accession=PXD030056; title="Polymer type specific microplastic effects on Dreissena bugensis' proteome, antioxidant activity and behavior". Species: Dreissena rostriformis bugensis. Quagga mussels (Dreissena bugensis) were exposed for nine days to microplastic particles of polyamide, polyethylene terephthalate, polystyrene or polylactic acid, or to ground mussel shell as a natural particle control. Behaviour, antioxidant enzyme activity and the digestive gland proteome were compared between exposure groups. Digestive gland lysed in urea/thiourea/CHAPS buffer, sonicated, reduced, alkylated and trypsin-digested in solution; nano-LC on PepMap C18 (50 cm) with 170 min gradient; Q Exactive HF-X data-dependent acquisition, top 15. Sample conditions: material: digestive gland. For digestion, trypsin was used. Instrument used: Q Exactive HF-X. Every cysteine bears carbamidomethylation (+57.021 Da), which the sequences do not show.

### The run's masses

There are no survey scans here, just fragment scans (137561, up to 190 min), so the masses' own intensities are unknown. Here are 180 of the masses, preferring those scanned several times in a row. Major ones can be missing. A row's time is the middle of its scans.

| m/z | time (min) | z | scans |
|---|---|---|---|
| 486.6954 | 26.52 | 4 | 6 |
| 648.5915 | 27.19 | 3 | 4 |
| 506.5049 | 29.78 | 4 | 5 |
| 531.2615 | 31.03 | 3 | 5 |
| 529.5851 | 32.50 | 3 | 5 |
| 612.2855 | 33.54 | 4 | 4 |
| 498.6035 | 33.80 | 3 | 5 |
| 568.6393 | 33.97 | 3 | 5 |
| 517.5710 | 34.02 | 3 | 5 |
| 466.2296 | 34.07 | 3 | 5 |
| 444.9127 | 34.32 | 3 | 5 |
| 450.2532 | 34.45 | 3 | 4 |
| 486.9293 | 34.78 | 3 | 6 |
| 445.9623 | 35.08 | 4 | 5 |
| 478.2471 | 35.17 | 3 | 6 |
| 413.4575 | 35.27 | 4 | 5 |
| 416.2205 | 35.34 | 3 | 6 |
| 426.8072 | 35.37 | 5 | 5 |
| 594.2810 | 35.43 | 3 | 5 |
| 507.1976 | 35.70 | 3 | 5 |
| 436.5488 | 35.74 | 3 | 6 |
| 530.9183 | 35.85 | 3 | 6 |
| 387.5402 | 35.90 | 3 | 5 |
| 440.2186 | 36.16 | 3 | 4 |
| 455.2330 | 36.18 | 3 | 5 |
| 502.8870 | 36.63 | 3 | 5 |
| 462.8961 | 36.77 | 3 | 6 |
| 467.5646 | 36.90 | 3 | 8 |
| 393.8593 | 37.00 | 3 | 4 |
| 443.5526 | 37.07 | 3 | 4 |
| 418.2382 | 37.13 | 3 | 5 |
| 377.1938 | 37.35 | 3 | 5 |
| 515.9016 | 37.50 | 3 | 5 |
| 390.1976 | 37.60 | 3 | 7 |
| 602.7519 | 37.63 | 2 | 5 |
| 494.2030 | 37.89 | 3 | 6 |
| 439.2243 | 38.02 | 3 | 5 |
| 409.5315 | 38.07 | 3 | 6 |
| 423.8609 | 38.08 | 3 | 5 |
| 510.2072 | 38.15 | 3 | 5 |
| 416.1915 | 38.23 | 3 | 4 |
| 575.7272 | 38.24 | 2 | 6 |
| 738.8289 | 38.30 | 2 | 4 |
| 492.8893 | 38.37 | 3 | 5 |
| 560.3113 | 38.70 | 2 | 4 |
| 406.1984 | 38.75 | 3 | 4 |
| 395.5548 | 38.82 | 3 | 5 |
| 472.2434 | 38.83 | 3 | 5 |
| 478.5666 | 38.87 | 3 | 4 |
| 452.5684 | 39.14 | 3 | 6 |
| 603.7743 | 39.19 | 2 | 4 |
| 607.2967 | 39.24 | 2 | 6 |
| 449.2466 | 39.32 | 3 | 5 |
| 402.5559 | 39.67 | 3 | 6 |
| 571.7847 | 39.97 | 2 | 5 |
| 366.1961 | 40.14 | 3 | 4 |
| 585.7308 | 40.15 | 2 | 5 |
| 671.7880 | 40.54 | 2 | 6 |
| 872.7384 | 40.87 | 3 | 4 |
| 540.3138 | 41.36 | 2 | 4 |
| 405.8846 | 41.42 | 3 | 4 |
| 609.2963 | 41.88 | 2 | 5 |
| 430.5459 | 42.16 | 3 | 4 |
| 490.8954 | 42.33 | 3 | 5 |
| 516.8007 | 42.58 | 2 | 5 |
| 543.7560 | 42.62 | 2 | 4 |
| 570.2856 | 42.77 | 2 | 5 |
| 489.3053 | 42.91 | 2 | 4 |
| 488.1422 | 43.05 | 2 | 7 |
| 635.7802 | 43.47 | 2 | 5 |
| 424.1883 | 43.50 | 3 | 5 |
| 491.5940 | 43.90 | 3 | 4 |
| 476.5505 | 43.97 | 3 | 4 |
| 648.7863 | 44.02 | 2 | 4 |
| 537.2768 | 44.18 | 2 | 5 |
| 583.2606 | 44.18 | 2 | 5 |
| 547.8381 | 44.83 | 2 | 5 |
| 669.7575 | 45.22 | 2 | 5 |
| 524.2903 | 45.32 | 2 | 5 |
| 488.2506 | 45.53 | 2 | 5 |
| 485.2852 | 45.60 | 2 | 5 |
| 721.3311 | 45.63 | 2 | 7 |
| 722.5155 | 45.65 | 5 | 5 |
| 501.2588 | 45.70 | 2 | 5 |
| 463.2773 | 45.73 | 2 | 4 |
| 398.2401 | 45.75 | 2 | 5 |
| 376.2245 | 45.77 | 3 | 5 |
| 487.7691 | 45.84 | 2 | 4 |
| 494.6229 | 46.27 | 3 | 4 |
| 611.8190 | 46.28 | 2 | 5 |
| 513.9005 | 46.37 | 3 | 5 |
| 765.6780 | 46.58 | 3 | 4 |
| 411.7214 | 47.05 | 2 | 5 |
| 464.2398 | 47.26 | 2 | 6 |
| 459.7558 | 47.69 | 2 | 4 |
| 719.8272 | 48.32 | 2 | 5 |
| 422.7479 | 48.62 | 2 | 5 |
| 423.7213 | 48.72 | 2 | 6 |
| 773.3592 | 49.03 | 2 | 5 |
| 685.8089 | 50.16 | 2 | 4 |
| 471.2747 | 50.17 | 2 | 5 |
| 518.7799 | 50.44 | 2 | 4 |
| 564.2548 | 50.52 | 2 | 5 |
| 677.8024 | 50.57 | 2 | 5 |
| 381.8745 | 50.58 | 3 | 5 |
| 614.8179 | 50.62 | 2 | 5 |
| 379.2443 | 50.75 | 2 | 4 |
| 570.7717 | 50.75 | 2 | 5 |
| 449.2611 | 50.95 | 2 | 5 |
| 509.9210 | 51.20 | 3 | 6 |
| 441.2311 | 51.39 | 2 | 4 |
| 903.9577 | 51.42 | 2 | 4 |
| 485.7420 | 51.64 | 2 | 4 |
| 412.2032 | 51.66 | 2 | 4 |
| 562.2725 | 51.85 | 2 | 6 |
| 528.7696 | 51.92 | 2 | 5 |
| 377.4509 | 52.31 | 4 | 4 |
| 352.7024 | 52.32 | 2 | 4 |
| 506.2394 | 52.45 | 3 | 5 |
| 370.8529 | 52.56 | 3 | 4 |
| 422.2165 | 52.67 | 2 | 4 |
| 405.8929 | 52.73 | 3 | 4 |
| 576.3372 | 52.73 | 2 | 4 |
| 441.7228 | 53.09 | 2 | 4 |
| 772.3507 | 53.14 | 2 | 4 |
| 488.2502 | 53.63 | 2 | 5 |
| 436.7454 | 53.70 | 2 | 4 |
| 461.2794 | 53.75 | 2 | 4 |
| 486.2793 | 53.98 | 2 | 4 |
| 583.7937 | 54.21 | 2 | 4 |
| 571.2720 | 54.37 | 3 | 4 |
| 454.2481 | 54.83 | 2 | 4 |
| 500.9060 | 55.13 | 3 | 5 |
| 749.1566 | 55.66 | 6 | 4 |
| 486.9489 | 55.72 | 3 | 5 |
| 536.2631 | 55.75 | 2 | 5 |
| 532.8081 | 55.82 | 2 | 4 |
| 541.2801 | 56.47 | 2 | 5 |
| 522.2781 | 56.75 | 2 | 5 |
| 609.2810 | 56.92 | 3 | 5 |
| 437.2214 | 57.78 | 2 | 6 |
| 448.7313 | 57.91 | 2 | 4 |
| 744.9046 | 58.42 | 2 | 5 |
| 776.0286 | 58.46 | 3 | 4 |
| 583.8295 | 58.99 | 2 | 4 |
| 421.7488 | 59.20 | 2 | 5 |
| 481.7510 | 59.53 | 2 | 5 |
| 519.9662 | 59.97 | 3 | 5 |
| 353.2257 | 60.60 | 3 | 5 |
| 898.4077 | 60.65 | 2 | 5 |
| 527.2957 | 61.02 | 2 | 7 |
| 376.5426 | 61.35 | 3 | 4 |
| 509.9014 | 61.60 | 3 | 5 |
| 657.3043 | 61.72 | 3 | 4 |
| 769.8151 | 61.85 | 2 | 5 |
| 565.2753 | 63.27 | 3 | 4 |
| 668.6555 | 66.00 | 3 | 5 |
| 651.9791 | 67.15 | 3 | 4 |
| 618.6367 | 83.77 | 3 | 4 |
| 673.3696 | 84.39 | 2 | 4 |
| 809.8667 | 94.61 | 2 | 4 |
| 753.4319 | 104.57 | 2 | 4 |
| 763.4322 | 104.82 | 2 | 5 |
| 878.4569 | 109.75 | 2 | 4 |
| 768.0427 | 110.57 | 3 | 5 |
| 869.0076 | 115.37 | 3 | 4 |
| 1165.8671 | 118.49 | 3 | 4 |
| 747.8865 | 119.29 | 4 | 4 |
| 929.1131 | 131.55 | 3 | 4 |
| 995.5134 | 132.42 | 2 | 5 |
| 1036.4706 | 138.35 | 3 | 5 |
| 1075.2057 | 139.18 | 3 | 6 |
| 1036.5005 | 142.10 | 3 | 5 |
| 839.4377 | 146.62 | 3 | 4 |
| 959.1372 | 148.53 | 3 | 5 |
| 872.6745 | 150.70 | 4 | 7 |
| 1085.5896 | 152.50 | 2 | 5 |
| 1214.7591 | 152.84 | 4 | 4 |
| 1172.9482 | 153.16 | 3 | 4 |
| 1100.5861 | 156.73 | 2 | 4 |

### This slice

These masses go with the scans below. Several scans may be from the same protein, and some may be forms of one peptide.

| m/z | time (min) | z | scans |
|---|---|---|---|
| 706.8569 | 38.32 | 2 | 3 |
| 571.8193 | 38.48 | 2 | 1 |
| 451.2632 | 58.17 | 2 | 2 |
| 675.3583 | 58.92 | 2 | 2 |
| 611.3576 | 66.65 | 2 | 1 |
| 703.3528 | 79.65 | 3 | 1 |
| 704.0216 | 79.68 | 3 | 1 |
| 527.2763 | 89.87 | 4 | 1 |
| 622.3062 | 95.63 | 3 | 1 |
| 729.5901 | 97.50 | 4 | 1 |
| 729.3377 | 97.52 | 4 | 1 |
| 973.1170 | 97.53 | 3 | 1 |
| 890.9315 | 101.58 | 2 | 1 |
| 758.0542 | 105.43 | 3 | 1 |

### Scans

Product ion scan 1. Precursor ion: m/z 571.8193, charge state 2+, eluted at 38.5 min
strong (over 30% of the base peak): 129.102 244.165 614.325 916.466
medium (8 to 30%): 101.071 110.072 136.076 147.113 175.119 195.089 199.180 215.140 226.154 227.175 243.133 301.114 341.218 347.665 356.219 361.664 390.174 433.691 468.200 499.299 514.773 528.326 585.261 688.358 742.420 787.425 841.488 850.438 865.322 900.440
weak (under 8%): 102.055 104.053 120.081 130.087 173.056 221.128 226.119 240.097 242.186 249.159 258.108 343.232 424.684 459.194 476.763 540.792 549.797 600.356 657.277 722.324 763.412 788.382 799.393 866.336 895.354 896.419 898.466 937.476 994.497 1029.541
Candidate sequences:
1. LKGDDGVNVPK at M+1 (0.90)
Source protein: MICOS complex subunit (DPMN_158483, A0A9D4IPU5, Dreissena polymorpha)
Peaks accounted for:
| m/z | ion |
|---|---|
| 129.102 | y1-H2O |
| 130.087 | y1-NH3 |
| 147.113 | y1 |
| 226.154 | y2-H2O |
| 242.186 | b2 |
| 244.165 | y2 |
| 343.232 | y3 |
| 514.773 | y10^2 |
| 799.393 | b8 |
| 898.466 | b9 |
| 900.440 | y9 |

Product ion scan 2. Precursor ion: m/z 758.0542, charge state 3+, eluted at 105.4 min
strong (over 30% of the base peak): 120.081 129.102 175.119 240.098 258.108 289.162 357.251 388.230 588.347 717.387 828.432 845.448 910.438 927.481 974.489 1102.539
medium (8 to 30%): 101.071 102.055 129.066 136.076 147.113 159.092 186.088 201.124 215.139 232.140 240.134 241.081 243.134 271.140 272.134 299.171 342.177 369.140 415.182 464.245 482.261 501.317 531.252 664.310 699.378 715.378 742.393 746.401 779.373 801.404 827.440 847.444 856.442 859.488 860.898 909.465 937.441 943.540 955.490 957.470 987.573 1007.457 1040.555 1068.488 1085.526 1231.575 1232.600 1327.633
Candidate sequences:
1. EKIELENALEQEQESLVNR at M+1 (0.99)
Source protein: Coiled-coil domain-containing protein 6 (DPMN_030891, A0A9D4M189, Dreissena polymorpha)
Peaks accounted for:
| m/z | ion |
|---|---|
| 101.071 | imm Q |
| 102.055 | a1 |
| 175.119 | y1 |
| 186.088 | NA internal |
| 201.124 | SL internal |
| 215.139 | IE-CO internal |
| 240.098 | EQ-H2O internal |
| 240.134 | b2-H2O |
| 243.134 | IE internal |
| 258.108 | EQ internal |
| 272.134 | y2-NH3 |
| 289.162 | y2 |
| 299.171 | NAL internal |
| 388.230 | y3 |
| 464.245 | b8^2 |
| 482.261 | b4-H2O |
| 501.317 | y4 |
| 588.347 | y5 |
| 699.378 | y6-H2O |
| 717.387 | y6 |
| 742.393 | b6 |
| 827.440 | y7-H2O |
| 828.432 | y7-NH3 |
| 845.448 | y7 |
| 856.442 | b7 |
| 909.465 | b8-H2O |
| 910.438 | b8-NH3 |
| 927.481 | b8 |
| 957.470 | y8-NH3 |
| 974.489 | y8 |
| 1040.555 | b9 |
| 1085.526 | y9-NH3 |
| 1102.539 | y9 |
| 1231.575 | y10 |
| 1327.633 | y11-NH3 |

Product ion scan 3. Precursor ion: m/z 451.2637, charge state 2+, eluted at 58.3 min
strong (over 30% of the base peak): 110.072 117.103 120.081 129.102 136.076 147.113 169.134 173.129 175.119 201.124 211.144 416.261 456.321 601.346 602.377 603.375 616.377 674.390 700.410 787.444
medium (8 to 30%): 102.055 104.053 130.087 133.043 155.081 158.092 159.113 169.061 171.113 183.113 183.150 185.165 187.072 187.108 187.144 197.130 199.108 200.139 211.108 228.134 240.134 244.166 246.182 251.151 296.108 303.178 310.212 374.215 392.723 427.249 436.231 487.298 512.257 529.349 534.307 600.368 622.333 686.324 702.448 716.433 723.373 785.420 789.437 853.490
Candidate sequences:
1. ISVNIQAR at M+1 (0.90)
Source protein: Coiled-coil domain-containing protein 6 (DPMN_030891, A0A9D4M189, Dreissena polymorpha)
Peaks accounted for:
| m/z | ion |
|---|---|
| 158.092 | y1-NH3 |
| 173.129 | a2 |
| 175.119 | y1 |
| 183.113 | b2-H2O |
| 201.124 | b2 |
| 374.215 | y3 |
| 487.298 | y4 |
| 601.346 | y5 |
| 700.410 | y6 |
| 787.444 | y7 |

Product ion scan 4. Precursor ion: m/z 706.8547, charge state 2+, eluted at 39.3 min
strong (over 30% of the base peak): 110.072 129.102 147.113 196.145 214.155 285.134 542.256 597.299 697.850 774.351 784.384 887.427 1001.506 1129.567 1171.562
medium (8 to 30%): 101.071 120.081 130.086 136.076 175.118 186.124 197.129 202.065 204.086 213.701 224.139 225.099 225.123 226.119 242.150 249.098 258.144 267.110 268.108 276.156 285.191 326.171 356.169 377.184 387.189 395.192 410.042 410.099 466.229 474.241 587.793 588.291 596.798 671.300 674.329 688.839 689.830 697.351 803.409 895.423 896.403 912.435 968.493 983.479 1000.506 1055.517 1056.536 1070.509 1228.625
Candidate sequences:
1. QLTSAQIEHEEK (0.99)
Source protein: Coiled-coil domain-containing protein 6 (DPMN_030891, A0A9D4M189, Dreissena polymorpha)
Peaks accounted for:
| m/z | ion |
|---|---|
| 101.071 | a1 |
| 110.072 | imm H |
| 129.102 | y1-H2O |
| 130.086 | y1-NH3 |
| 147.113 | y1 |
| 214.155 | a2 |
| 224.139 | b2-H2O |
| 225.123 | b2-NH3 |
| 242.150 | b2 |
| 258.144 | y2-H2O |
| 276.156 | y2 |
| 326.171 | b3-NH3 |
| 387.189 | y3-H2O |
| 542.256 | y4 |
| 671.300 | y5 |
| 697.850 | p-H2O^2 |
| 784.384 | y6 |
| 895.423 | y7-NH3 |
| 912.435 | y7 |
| 983.479 | y8 |
| 1070.509 | y9 |
| 1171.562 | y10 |

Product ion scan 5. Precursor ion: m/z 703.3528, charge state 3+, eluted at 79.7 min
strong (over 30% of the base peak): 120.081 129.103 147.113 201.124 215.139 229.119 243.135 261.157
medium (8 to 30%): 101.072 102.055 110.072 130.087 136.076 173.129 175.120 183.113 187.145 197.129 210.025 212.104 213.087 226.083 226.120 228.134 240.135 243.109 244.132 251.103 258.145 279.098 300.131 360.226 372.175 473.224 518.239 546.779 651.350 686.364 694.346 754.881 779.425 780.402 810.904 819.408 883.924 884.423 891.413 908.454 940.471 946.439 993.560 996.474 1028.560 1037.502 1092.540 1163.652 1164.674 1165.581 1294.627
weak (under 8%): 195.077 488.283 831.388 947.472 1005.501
Candidate sequences:
1. VELEETLEKEQEYQVNK (0.99)
Source protein: Coiled-coil domain-containing protein 6 (DPMN_030891, A0A9D4M189, Dreissena polymorpha)
Peaks accounted for:
| m/z | ion |
|---|---|
| 101.072 | imm Q |
| 102.055 | imm E |
| 129.103 | y1-H2O |
| 130.087 | y1-NH3 |
| 136.076 | imm Y |
| 147.113 | y1 |
| 187.145 | TL-CO internal |
| 197.129 | TL-H2O internal |
| 201.124 | a2 |
| 215.139 | TL internal |
| 228.134 | QV internal |
| 229.119 | b2 |
| 240.135 | EK-H2O internal |
| 243.135 | EL internal |
| 244.132 | y2-NH3 |
| 258.145 | EK internal |
| 261.157 | y2 |
| 360.226 | y3 |
| 372.175 | ELE internal |
| 473.224 | LEET internal |
| 488.283 | y4 |
| 651.350 | y5 |
| 754.881 | y12^2 |
| 780.402 | y6 |
| 810.904 | y13-NH3^2 |
| 819.408 | y13^2 |
| 883.924 | y14^2 |
| 884.423 | y14^2 isotope |
| 891.413 | y7-NH3 |
| 908.454 | y7 |
| 940.471 | y15^2 |
| 996.474 | y16-NH3^2 |
| 1037.502 | y8 |
| 1165.581 | y9 |
| 1294.627 | y10 |

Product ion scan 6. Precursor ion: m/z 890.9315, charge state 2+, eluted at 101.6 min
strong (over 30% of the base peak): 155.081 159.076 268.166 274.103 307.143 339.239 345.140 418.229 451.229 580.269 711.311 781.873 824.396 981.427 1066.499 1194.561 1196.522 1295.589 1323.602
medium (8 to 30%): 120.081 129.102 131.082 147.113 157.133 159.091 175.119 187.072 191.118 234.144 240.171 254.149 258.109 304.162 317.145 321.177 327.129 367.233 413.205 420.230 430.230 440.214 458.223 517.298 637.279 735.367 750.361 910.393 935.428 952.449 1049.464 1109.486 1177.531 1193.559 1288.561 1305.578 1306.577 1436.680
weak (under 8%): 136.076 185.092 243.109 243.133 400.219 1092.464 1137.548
Candidate sequences:
1. FAPGLVSQACLGCICK (0.99)
Source protein: lysozyme (DPMN_180272, A0A9D4EFK7, Dreissena polymorpha)
Peaks accounted for:
| m/z | ion |
|---|---|
| 120.081 | imm F |
| 129.102 | y1-H2O |
| 147.113 | y1 |
| 191.118 | a2 |
| 268.166 | PGL internal |
| 307.143 | y2 |
| 367.233 | PGLV internal |
| 420.230 | y3 |
| 637.279 | y5 |
| 750.361 | y6 |
| 781.873 | y14^2 |
| 910.393 | y7 |
| 981.427 | y8 |
| 1092.464 | y9-NH3 |
| 1109.486 | y9 |
| 1196.522 | y10 |
| 1295.589 | y11 |

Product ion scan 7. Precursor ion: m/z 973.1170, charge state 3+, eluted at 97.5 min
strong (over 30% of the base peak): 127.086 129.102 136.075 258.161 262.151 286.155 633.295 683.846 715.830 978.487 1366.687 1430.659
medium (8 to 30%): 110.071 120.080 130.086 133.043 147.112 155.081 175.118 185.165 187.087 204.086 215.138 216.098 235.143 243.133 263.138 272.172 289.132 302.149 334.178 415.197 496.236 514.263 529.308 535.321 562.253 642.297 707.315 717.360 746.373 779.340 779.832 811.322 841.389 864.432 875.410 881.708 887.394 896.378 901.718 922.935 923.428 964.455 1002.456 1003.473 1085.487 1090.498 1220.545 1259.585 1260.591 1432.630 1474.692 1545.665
Candidate sequences:
1. LESQCKPIGCHMDVGSLSCGYFQIK at M+3 (0.55)
Source protein: lysozyme (DPMN_180272, A0A9D4EFK7, Dreissena polymorpha), if the peptide is right
Peaks accounted for:
| m/z | ion |
|---|---|
| 110.071 | imm H |
| 120.080 | imm F |
| 129.102 | y1-H2O |
| 130.086 | y1-NH3 |
| 133.043 | imm C(cam) |
| 136.075 | imm Y |
| 147.112 | y1 |
| 215.138 | a2 |
| 243.133 | b2 |
| 535.321 | y4 |
| 1002.456 | y8 |
| 1220.545 | y21-NH3^2 |

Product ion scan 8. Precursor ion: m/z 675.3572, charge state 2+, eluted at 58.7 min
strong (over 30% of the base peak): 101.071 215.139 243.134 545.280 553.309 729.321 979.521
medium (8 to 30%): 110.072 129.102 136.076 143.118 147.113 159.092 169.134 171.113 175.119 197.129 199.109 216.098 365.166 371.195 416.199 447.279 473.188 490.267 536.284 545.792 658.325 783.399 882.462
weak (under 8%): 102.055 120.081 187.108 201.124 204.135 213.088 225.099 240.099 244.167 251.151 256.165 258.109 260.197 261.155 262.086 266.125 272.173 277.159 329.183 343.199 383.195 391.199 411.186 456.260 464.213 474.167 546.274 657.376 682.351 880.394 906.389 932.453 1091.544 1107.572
Candidate sequences:
1. LEQPVTEPPSPR (0.99)
Source protein: Coiled-coil domain-containing protein 6 (DPMN_030891, A0A9D4M189, Dreissena polymorpha)
Peaks accounted for:
| m/z | ion |
|---|---|
| 101.071 | imm Q |
| 102.055 | imm E |
| 169.134 | PV-CO internal |
| 175.119 | y1 |
| 197.129 | PV internal |
| 201.124 | VT internal |
| 215.139 | a2 |
| 240.099 | EQ-H2O internal |
| 243.134 | b2 |
| 258.109 | EQ internal |
| 272.173 | y2 |
| 343.199 | a3 |
| 371.195 | b3 |
| 383.195 | y7-H2O^2 |
| 411.186 | EPPS internal |
| 456.260 | y4 |
| 490.267 | y9^2 |
| 536.284 | y5-NH3 |
| 545.280 | y10-H2O^2 |
| 553.309 | y5 |
| 682.351 | y6 |
| 783.399 | y7 |
| 882.462 | y8 |
| 979.521 | y9 |
| 1107.572 | y10 |

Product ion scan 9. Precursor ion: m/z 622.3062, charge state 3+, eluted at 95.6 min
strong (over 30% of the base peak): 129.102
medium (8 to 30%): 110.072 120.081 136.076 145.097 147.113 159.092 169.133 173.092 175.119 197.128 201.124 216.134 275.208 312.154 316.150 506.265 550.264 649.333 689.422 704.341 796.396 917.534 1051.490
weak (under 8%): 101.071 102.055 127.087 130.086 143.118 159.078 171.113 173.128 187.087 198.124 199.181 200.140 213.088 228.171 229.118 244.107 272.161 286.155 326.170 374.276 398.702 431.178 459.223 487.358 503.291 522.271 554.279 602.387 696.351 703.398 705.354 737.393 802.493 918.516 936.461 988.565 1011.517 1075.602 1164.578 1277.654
Candidate sequences:
1. TAVWGWLDSQKETTDK (0.90)
Source protein: MICOS complex subunit (DPMN_158483, A0A9D4IPU5, Dreissena polymorpha)
Peaks accounted for:
| m/z | ion |
|---|---|
| 101.071 | imm Q |
| 102.055 | imm E |
| 129.102 | y1-H2O |
| 130.086 | y1-NH3 |
| 145.097 | a2 |
| 147.113 | y1 |
| 159.092 | imm W |
| 173.092 | b2 |
| 272.161 | b3 |
| 704.341 | y12^2 |
| 936.461 | y8 |
| 1051.490 | y9 |
| 1164.578 | y10 |

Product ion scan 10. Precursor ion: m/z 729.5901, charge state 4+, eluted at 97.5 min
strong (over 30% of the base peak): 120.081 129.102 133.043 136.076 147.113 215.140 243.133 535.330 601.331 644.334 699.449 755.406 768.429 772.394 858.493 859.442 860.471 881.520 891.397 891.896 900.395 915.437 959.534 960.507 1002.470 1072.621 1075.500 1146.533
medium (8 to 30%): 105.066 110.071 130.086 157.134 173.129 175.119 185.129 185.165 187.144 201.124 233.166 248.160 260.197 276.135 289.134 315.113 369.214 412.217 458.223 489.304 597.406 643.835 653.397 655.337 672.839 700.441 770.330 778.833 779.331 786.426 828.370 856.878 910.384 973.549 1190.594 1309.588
Candidate sequences:
1. LESQCKPIGCHMDVGSLSCGYFQIK at M+1 (0.99)
Source protein: lysozyme (DPMN_180272, A0A9D4EFK7, Dreissena polymorpha)
Peaks accounted for:
| m/z | ion |
|---|---|
| 110.071 | imm H |
| 120.081 | imm F |
| 129.102 | y1-H2O |
| 130.086 | y1-NH3 |
| 133.043 | imm C(cam) |
| 136.076 | imm Y |
| 147.113 | y1 |
| 215.140 | a2 |
| 243.133 | b2 |
| 260.197 | y2 |
| 458.223 | b4 |
| 755.406 | y6 |
| 770.330 | b13-NH3^2 |
| 778.833 | b13^2 |
| 779.331 | b13^2 isotope |
| 828.370 | b14^2 |
| 856.878 | b15^2 |
| 891.397 | y23^3 |
| 900.395 | b16^2 |
| 915.437 | y7 |
| 1002.470 | y8 |

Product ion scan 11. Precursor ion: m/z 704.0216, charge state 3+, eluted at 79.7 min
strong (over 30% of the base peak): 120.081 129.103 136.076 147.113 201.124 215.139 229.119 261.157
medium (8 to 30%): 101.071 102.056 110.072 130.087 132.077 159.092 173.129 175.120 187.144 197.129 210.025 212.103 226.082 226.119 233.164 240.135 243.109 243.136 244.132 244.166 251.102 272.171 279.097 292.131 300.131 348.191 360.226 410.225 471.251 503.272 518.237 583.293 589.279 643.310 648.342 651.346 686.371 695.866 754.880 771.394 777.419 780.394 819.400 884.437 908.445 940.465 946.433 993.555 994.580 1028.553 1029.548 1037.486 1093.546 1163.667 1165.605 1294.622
Candidate sequences:
1. VELEETLEKEQEYQVNK at M+2 (0.99)
Source protein: Coiled-coil domain-containing protein 6 (DPMN_030891, A0A9D4M189, Dreissena polymorpha)
Peaks accounted for:
| m/z | ion |
|---|---|
| 101.071 | imm Q |
| 102.056 | imm E |
| 129.103 | y1-H2O |
| 130.087 | y1-NH3 |
| 136.076 | imm Y |
| 147.113 | y1 |
| 187.144 | TL-CO internal |
| 197.129 | TL-H2O internal |
| 201.124 | a2 |
| 215.139 | TL internal |
| 229.119 | b2 |
| 243.136 | EL internal |
| 244.132 | y2-NH3 |
| 261.157 | y2 |
| 292.131 | YQ internal |
| 360.226 | y3 |
| 471.251 | b4 |
| 583.293 | y9^2 |
| 651.346 | y5 |
| 754.880 | y12^2 |
| 780.394 | y6 |
| 819.400 | y13^2 |
| 908.445 | y7 |
| 940.465 | y15^2 |
| 1037.486 | y8 |
| 1165.605 | y9 |
| 1294.622 | y10 |

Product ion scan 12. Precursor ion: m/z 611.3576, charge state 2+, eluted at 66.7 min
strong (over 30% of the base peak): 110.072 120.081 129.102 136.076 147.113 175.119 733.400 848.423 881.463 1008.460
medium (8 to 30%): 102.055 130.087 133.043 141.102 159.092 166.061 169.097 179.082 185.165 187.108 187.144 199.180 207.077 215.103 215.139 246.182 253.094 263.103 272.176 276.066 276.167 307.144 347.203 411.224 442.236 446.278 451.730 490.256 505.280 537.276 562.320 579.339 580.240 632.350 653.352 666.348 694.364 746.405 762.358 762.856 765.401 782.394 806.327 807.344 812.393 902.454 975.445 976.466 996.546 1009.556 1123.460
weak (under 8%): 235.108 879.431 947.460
Candidate sequences:
1. VLKVELETYK (0.99)
Source protein: Coiled-coil domain-containing protein 6 (DPMN_030891, A0A9D4M189, Dreissena polymorpha)
Peaks accounted for:
| m/z | ion |
|---|---|
| 102.055 | imm E |
| 129.102 | y1-H2O |
| 130.087 | y1-NH3 |
| 136.076 | imm Y |
| 147.113 | y1 |
| 185.165 | a2 |
| 411.224 | y3 |
| 505.280 | y8^2 |
| 653.352 | y5 |
| 782.394 | y6 |
| 881.463 | y7 |
| 1009.556 | y8 |

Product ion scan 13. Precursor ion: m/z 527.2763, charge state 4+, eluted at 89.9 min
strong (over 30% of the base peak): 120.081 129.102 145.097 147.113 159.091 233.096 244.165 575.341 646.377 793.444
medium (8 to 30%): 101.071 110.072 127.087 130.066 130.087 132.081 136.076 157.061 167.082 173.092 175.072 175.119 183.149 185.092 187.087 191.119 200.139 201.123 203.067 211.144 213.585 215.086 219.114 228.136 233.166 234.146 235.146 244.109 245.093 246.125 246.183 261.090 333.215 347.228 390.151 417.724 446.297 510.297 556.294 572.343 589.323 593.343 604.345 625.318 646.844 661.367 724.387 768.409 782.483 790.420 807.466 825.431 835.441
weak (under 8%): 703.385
Candidate sequences:
1. TAVWGWLDSQKETTDKIK (0.85)
Source protein: MICOS complex subunit (DPMN_158483, A0A9D4IPU5, Dreissena polymorpha)
Peaks accounted for:
| m/z | ion |
|---|---|
| 101.071 | imm Q |
| 129.102 | y1-H2O |
| 130.087 | y1-NH3 |
| 145.097 | a2 |
| 147.113 | y1 |
| 159.091 | imm W |
| 173.092 | b2 |
| 244.165 | a3 |
| 417.724 | y7^2 |
| 589.323 | y10^2 |
| 646.844 | y11^2 |
| 703.385 | y12^2 |

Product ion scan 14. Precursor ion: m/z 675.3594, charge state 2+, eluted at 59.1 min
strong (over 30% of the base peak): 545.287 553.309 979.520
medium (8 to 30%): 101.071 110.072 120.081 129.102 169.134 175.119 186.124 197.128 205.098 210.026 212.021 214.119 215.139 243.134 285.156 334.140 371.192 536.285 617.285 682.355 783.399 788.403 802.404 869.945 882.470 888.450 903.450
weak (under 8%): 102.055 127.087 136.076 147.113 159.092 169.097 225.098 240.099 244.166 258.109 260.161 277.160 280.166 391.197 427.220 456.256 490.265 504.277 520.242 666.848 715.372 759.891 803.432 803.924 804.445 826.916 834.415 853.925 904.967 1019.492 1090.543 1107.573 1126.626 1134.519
Same precursor as scan 8 and at about the same time. Recurring here: that scan's y4, y5, y6, y7, y8, y9, y9^2 and y10.
Candidate sequences:
1. LEQPVTEPPSPR (0.99)
Source protein: Coiled-coil domain-containing protein 6 (DPMN_030891, A0A9D4M189, Dreissena polymorpha)
Peaks accounted for:
| m/z | ion |
|---|---|
| 101.071 | imm Q |
| 102.055 | imm E |
| 169.134 | PV-CO internal |
| 175.119 | y1 |
| 197.128 | PV internal |
| 215.139 | a2 |
| 240.099 | EQ-H2O internal |
| 243.134 | b2 |
| 258.109 | EQ internal |
| 371.192 | b3 |
| 427.220 | PVTE internal |
| 456.256 | y4 |
| 490.265 | y9^2 |
| 536.285 | y5-NH3 |
| 545.287 | y10-H2O^2 |
| 553.309 | y5 |
| 666.848 | p-NH3^2 |
| 682.355 | y6 |
| 783.399 | y7 |
| 882.470 | y8 |
| 979.520 | y9 |
| 1090.543 | y10-NH3 |
| 1107.573 | y10 |

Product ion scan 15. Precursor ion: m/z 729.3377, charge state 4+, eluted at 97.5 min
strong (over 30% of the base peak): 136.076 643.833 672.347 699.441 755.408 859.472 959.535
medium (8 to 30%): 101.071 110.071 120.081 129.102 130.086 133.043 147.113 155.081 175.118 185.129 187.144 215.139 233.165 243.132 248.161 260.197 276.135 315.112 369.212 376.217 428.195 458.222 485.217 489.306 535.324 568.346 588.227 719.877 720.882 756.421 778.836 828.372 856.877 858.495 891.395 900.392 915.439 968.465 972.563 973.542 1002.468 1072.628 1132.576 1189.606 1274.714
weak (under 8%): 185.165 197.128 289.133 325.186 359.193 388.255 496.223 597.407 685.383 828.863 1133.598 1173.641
Candidate sequences:
1. LESQCKPIGCHMDVGSLSCGYFQIK (0.99)
Source protein: lysozyme (DPMN_180272, A0A9D4EFK7, Dreissena polymorpha)
Peaks accounted for:
| m/z | ion |
|---|---|
| 101.071 | imm Q |
| 110.071 | imm H |
| 120.081 | imm F |
| 129.102 | y1-H2O |
| 130.086 | y1-NH3 |
| 133.043 | imm C(cam) |
| 136.076 | imm Y |
| 147.113 | y1 |
| 215.139 | a2 |
| 243.132 | b2 |
| 260.197 | y2 |
| 388.255 | y3 |
| 428.195 | PIGC internal |
| 458.222 | b4 |
| 535.324 | y4 |
| 755.408 | y6 |
| 778.836 | b13^2 |
| 828.372 | b14^2 |
| 856.877 | b15^2 |
| 891.395 | y23^3 |
| 900.392 | b16^2 |
| 915.439 | y7 |
| 1002.468 | y8 |

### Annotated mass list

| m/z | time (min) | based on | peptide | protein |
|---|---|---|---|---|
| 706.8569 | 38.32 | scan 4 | QLTSAQIEHEEK | Coiled-coil domain-containing protein 6 (A0A9D4M189) |
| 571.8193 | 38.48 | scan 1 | LKGDDGVNVPK at M+1 | MICOS complex subunit (A0A9D4IPU5) |
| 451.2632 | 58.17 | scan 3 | ISVNIQAR at M+1 | Coiled-coil domain-containing protein 6 (A0A9D4M189) |
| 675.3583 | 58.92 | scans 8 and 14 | LEQPVTEPPSPR | Coiled-coil domain-containing protein 6 (A0A9D4M189) |
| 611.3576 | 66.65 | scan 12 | VLKVELETYK | Coiled-coil domain-containing protein 6 (A0A9D4M189) |
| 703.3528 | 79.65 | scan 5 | VELEETLEKEQEYQVNK | Coiled-coil domain-containing protein 6 (A0A9D4M189) |
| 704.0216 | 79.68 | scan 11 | VELEETLEKEQEYQVNK at M+2 | Coiled-coil domain-containing protein 6 (A0A9D4M189) |
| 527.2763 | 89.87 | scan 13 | TAVWGWLDSQKETTDKIK | MICOS complex subunit (A0A9D4IPU5) |
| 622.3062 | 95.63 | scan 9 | TAVWGWLDSQKETTDK | MICOS complex subunit (A0A9D4IPU5) |
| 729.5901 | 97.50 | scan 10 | LESQCKPIGCHMDVGSLSCGYFQIK at M+1 | lysozyme (A0A9D4EFK7) |
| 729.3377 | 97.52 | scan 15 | LESQCKPIGCHMDVGSLSCGYFQIK | lysozyme (A0A9D4EFK7) |
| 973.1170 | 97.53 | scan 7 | LESQCKPIGCHMDVGSLSCGYFQIK at M+3 (uncertain) | lysozyme (A0A9D4EFK7), if the peptide is right |
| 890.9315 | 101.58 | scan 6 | FAPGLVSQACLGCICK | lysozyme (A0A9D4EFK7) |
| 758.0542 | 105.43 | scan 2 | EKIELENALEQEQESLVNR at M+1 | Coiled-coil domain-containing protein 6 (A0A9D4M189) |

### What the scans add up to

- Scans 1, 9 and 13: 3 peptides of MICOS complex subunit (DPMN_158483, A0A9D4IPU5, Dreissena polymorpha). These scans cover residues 72-89 and 106-116 of its 187 residues.
- Scans 2, 3, 4, 5, 8, 11, 12 and 14: 6 peptides of Coiled-coil domain-containing protein 6 (DPMN_030891, A0A9D4M189, Dreissena polymorpha). These scans cover residues 45-54, 70-77, 130-146, 171-189, 208-219 and 247-258 of its 418 residues.
- Scans 6, 10 and 15: 2 peptides of lysozyme (DPMN_180272, A0A9D4EFK7, Dreissena polymorpha). These scans cover residues 108-148 of its 228 residues. Scan 7 may belong here too.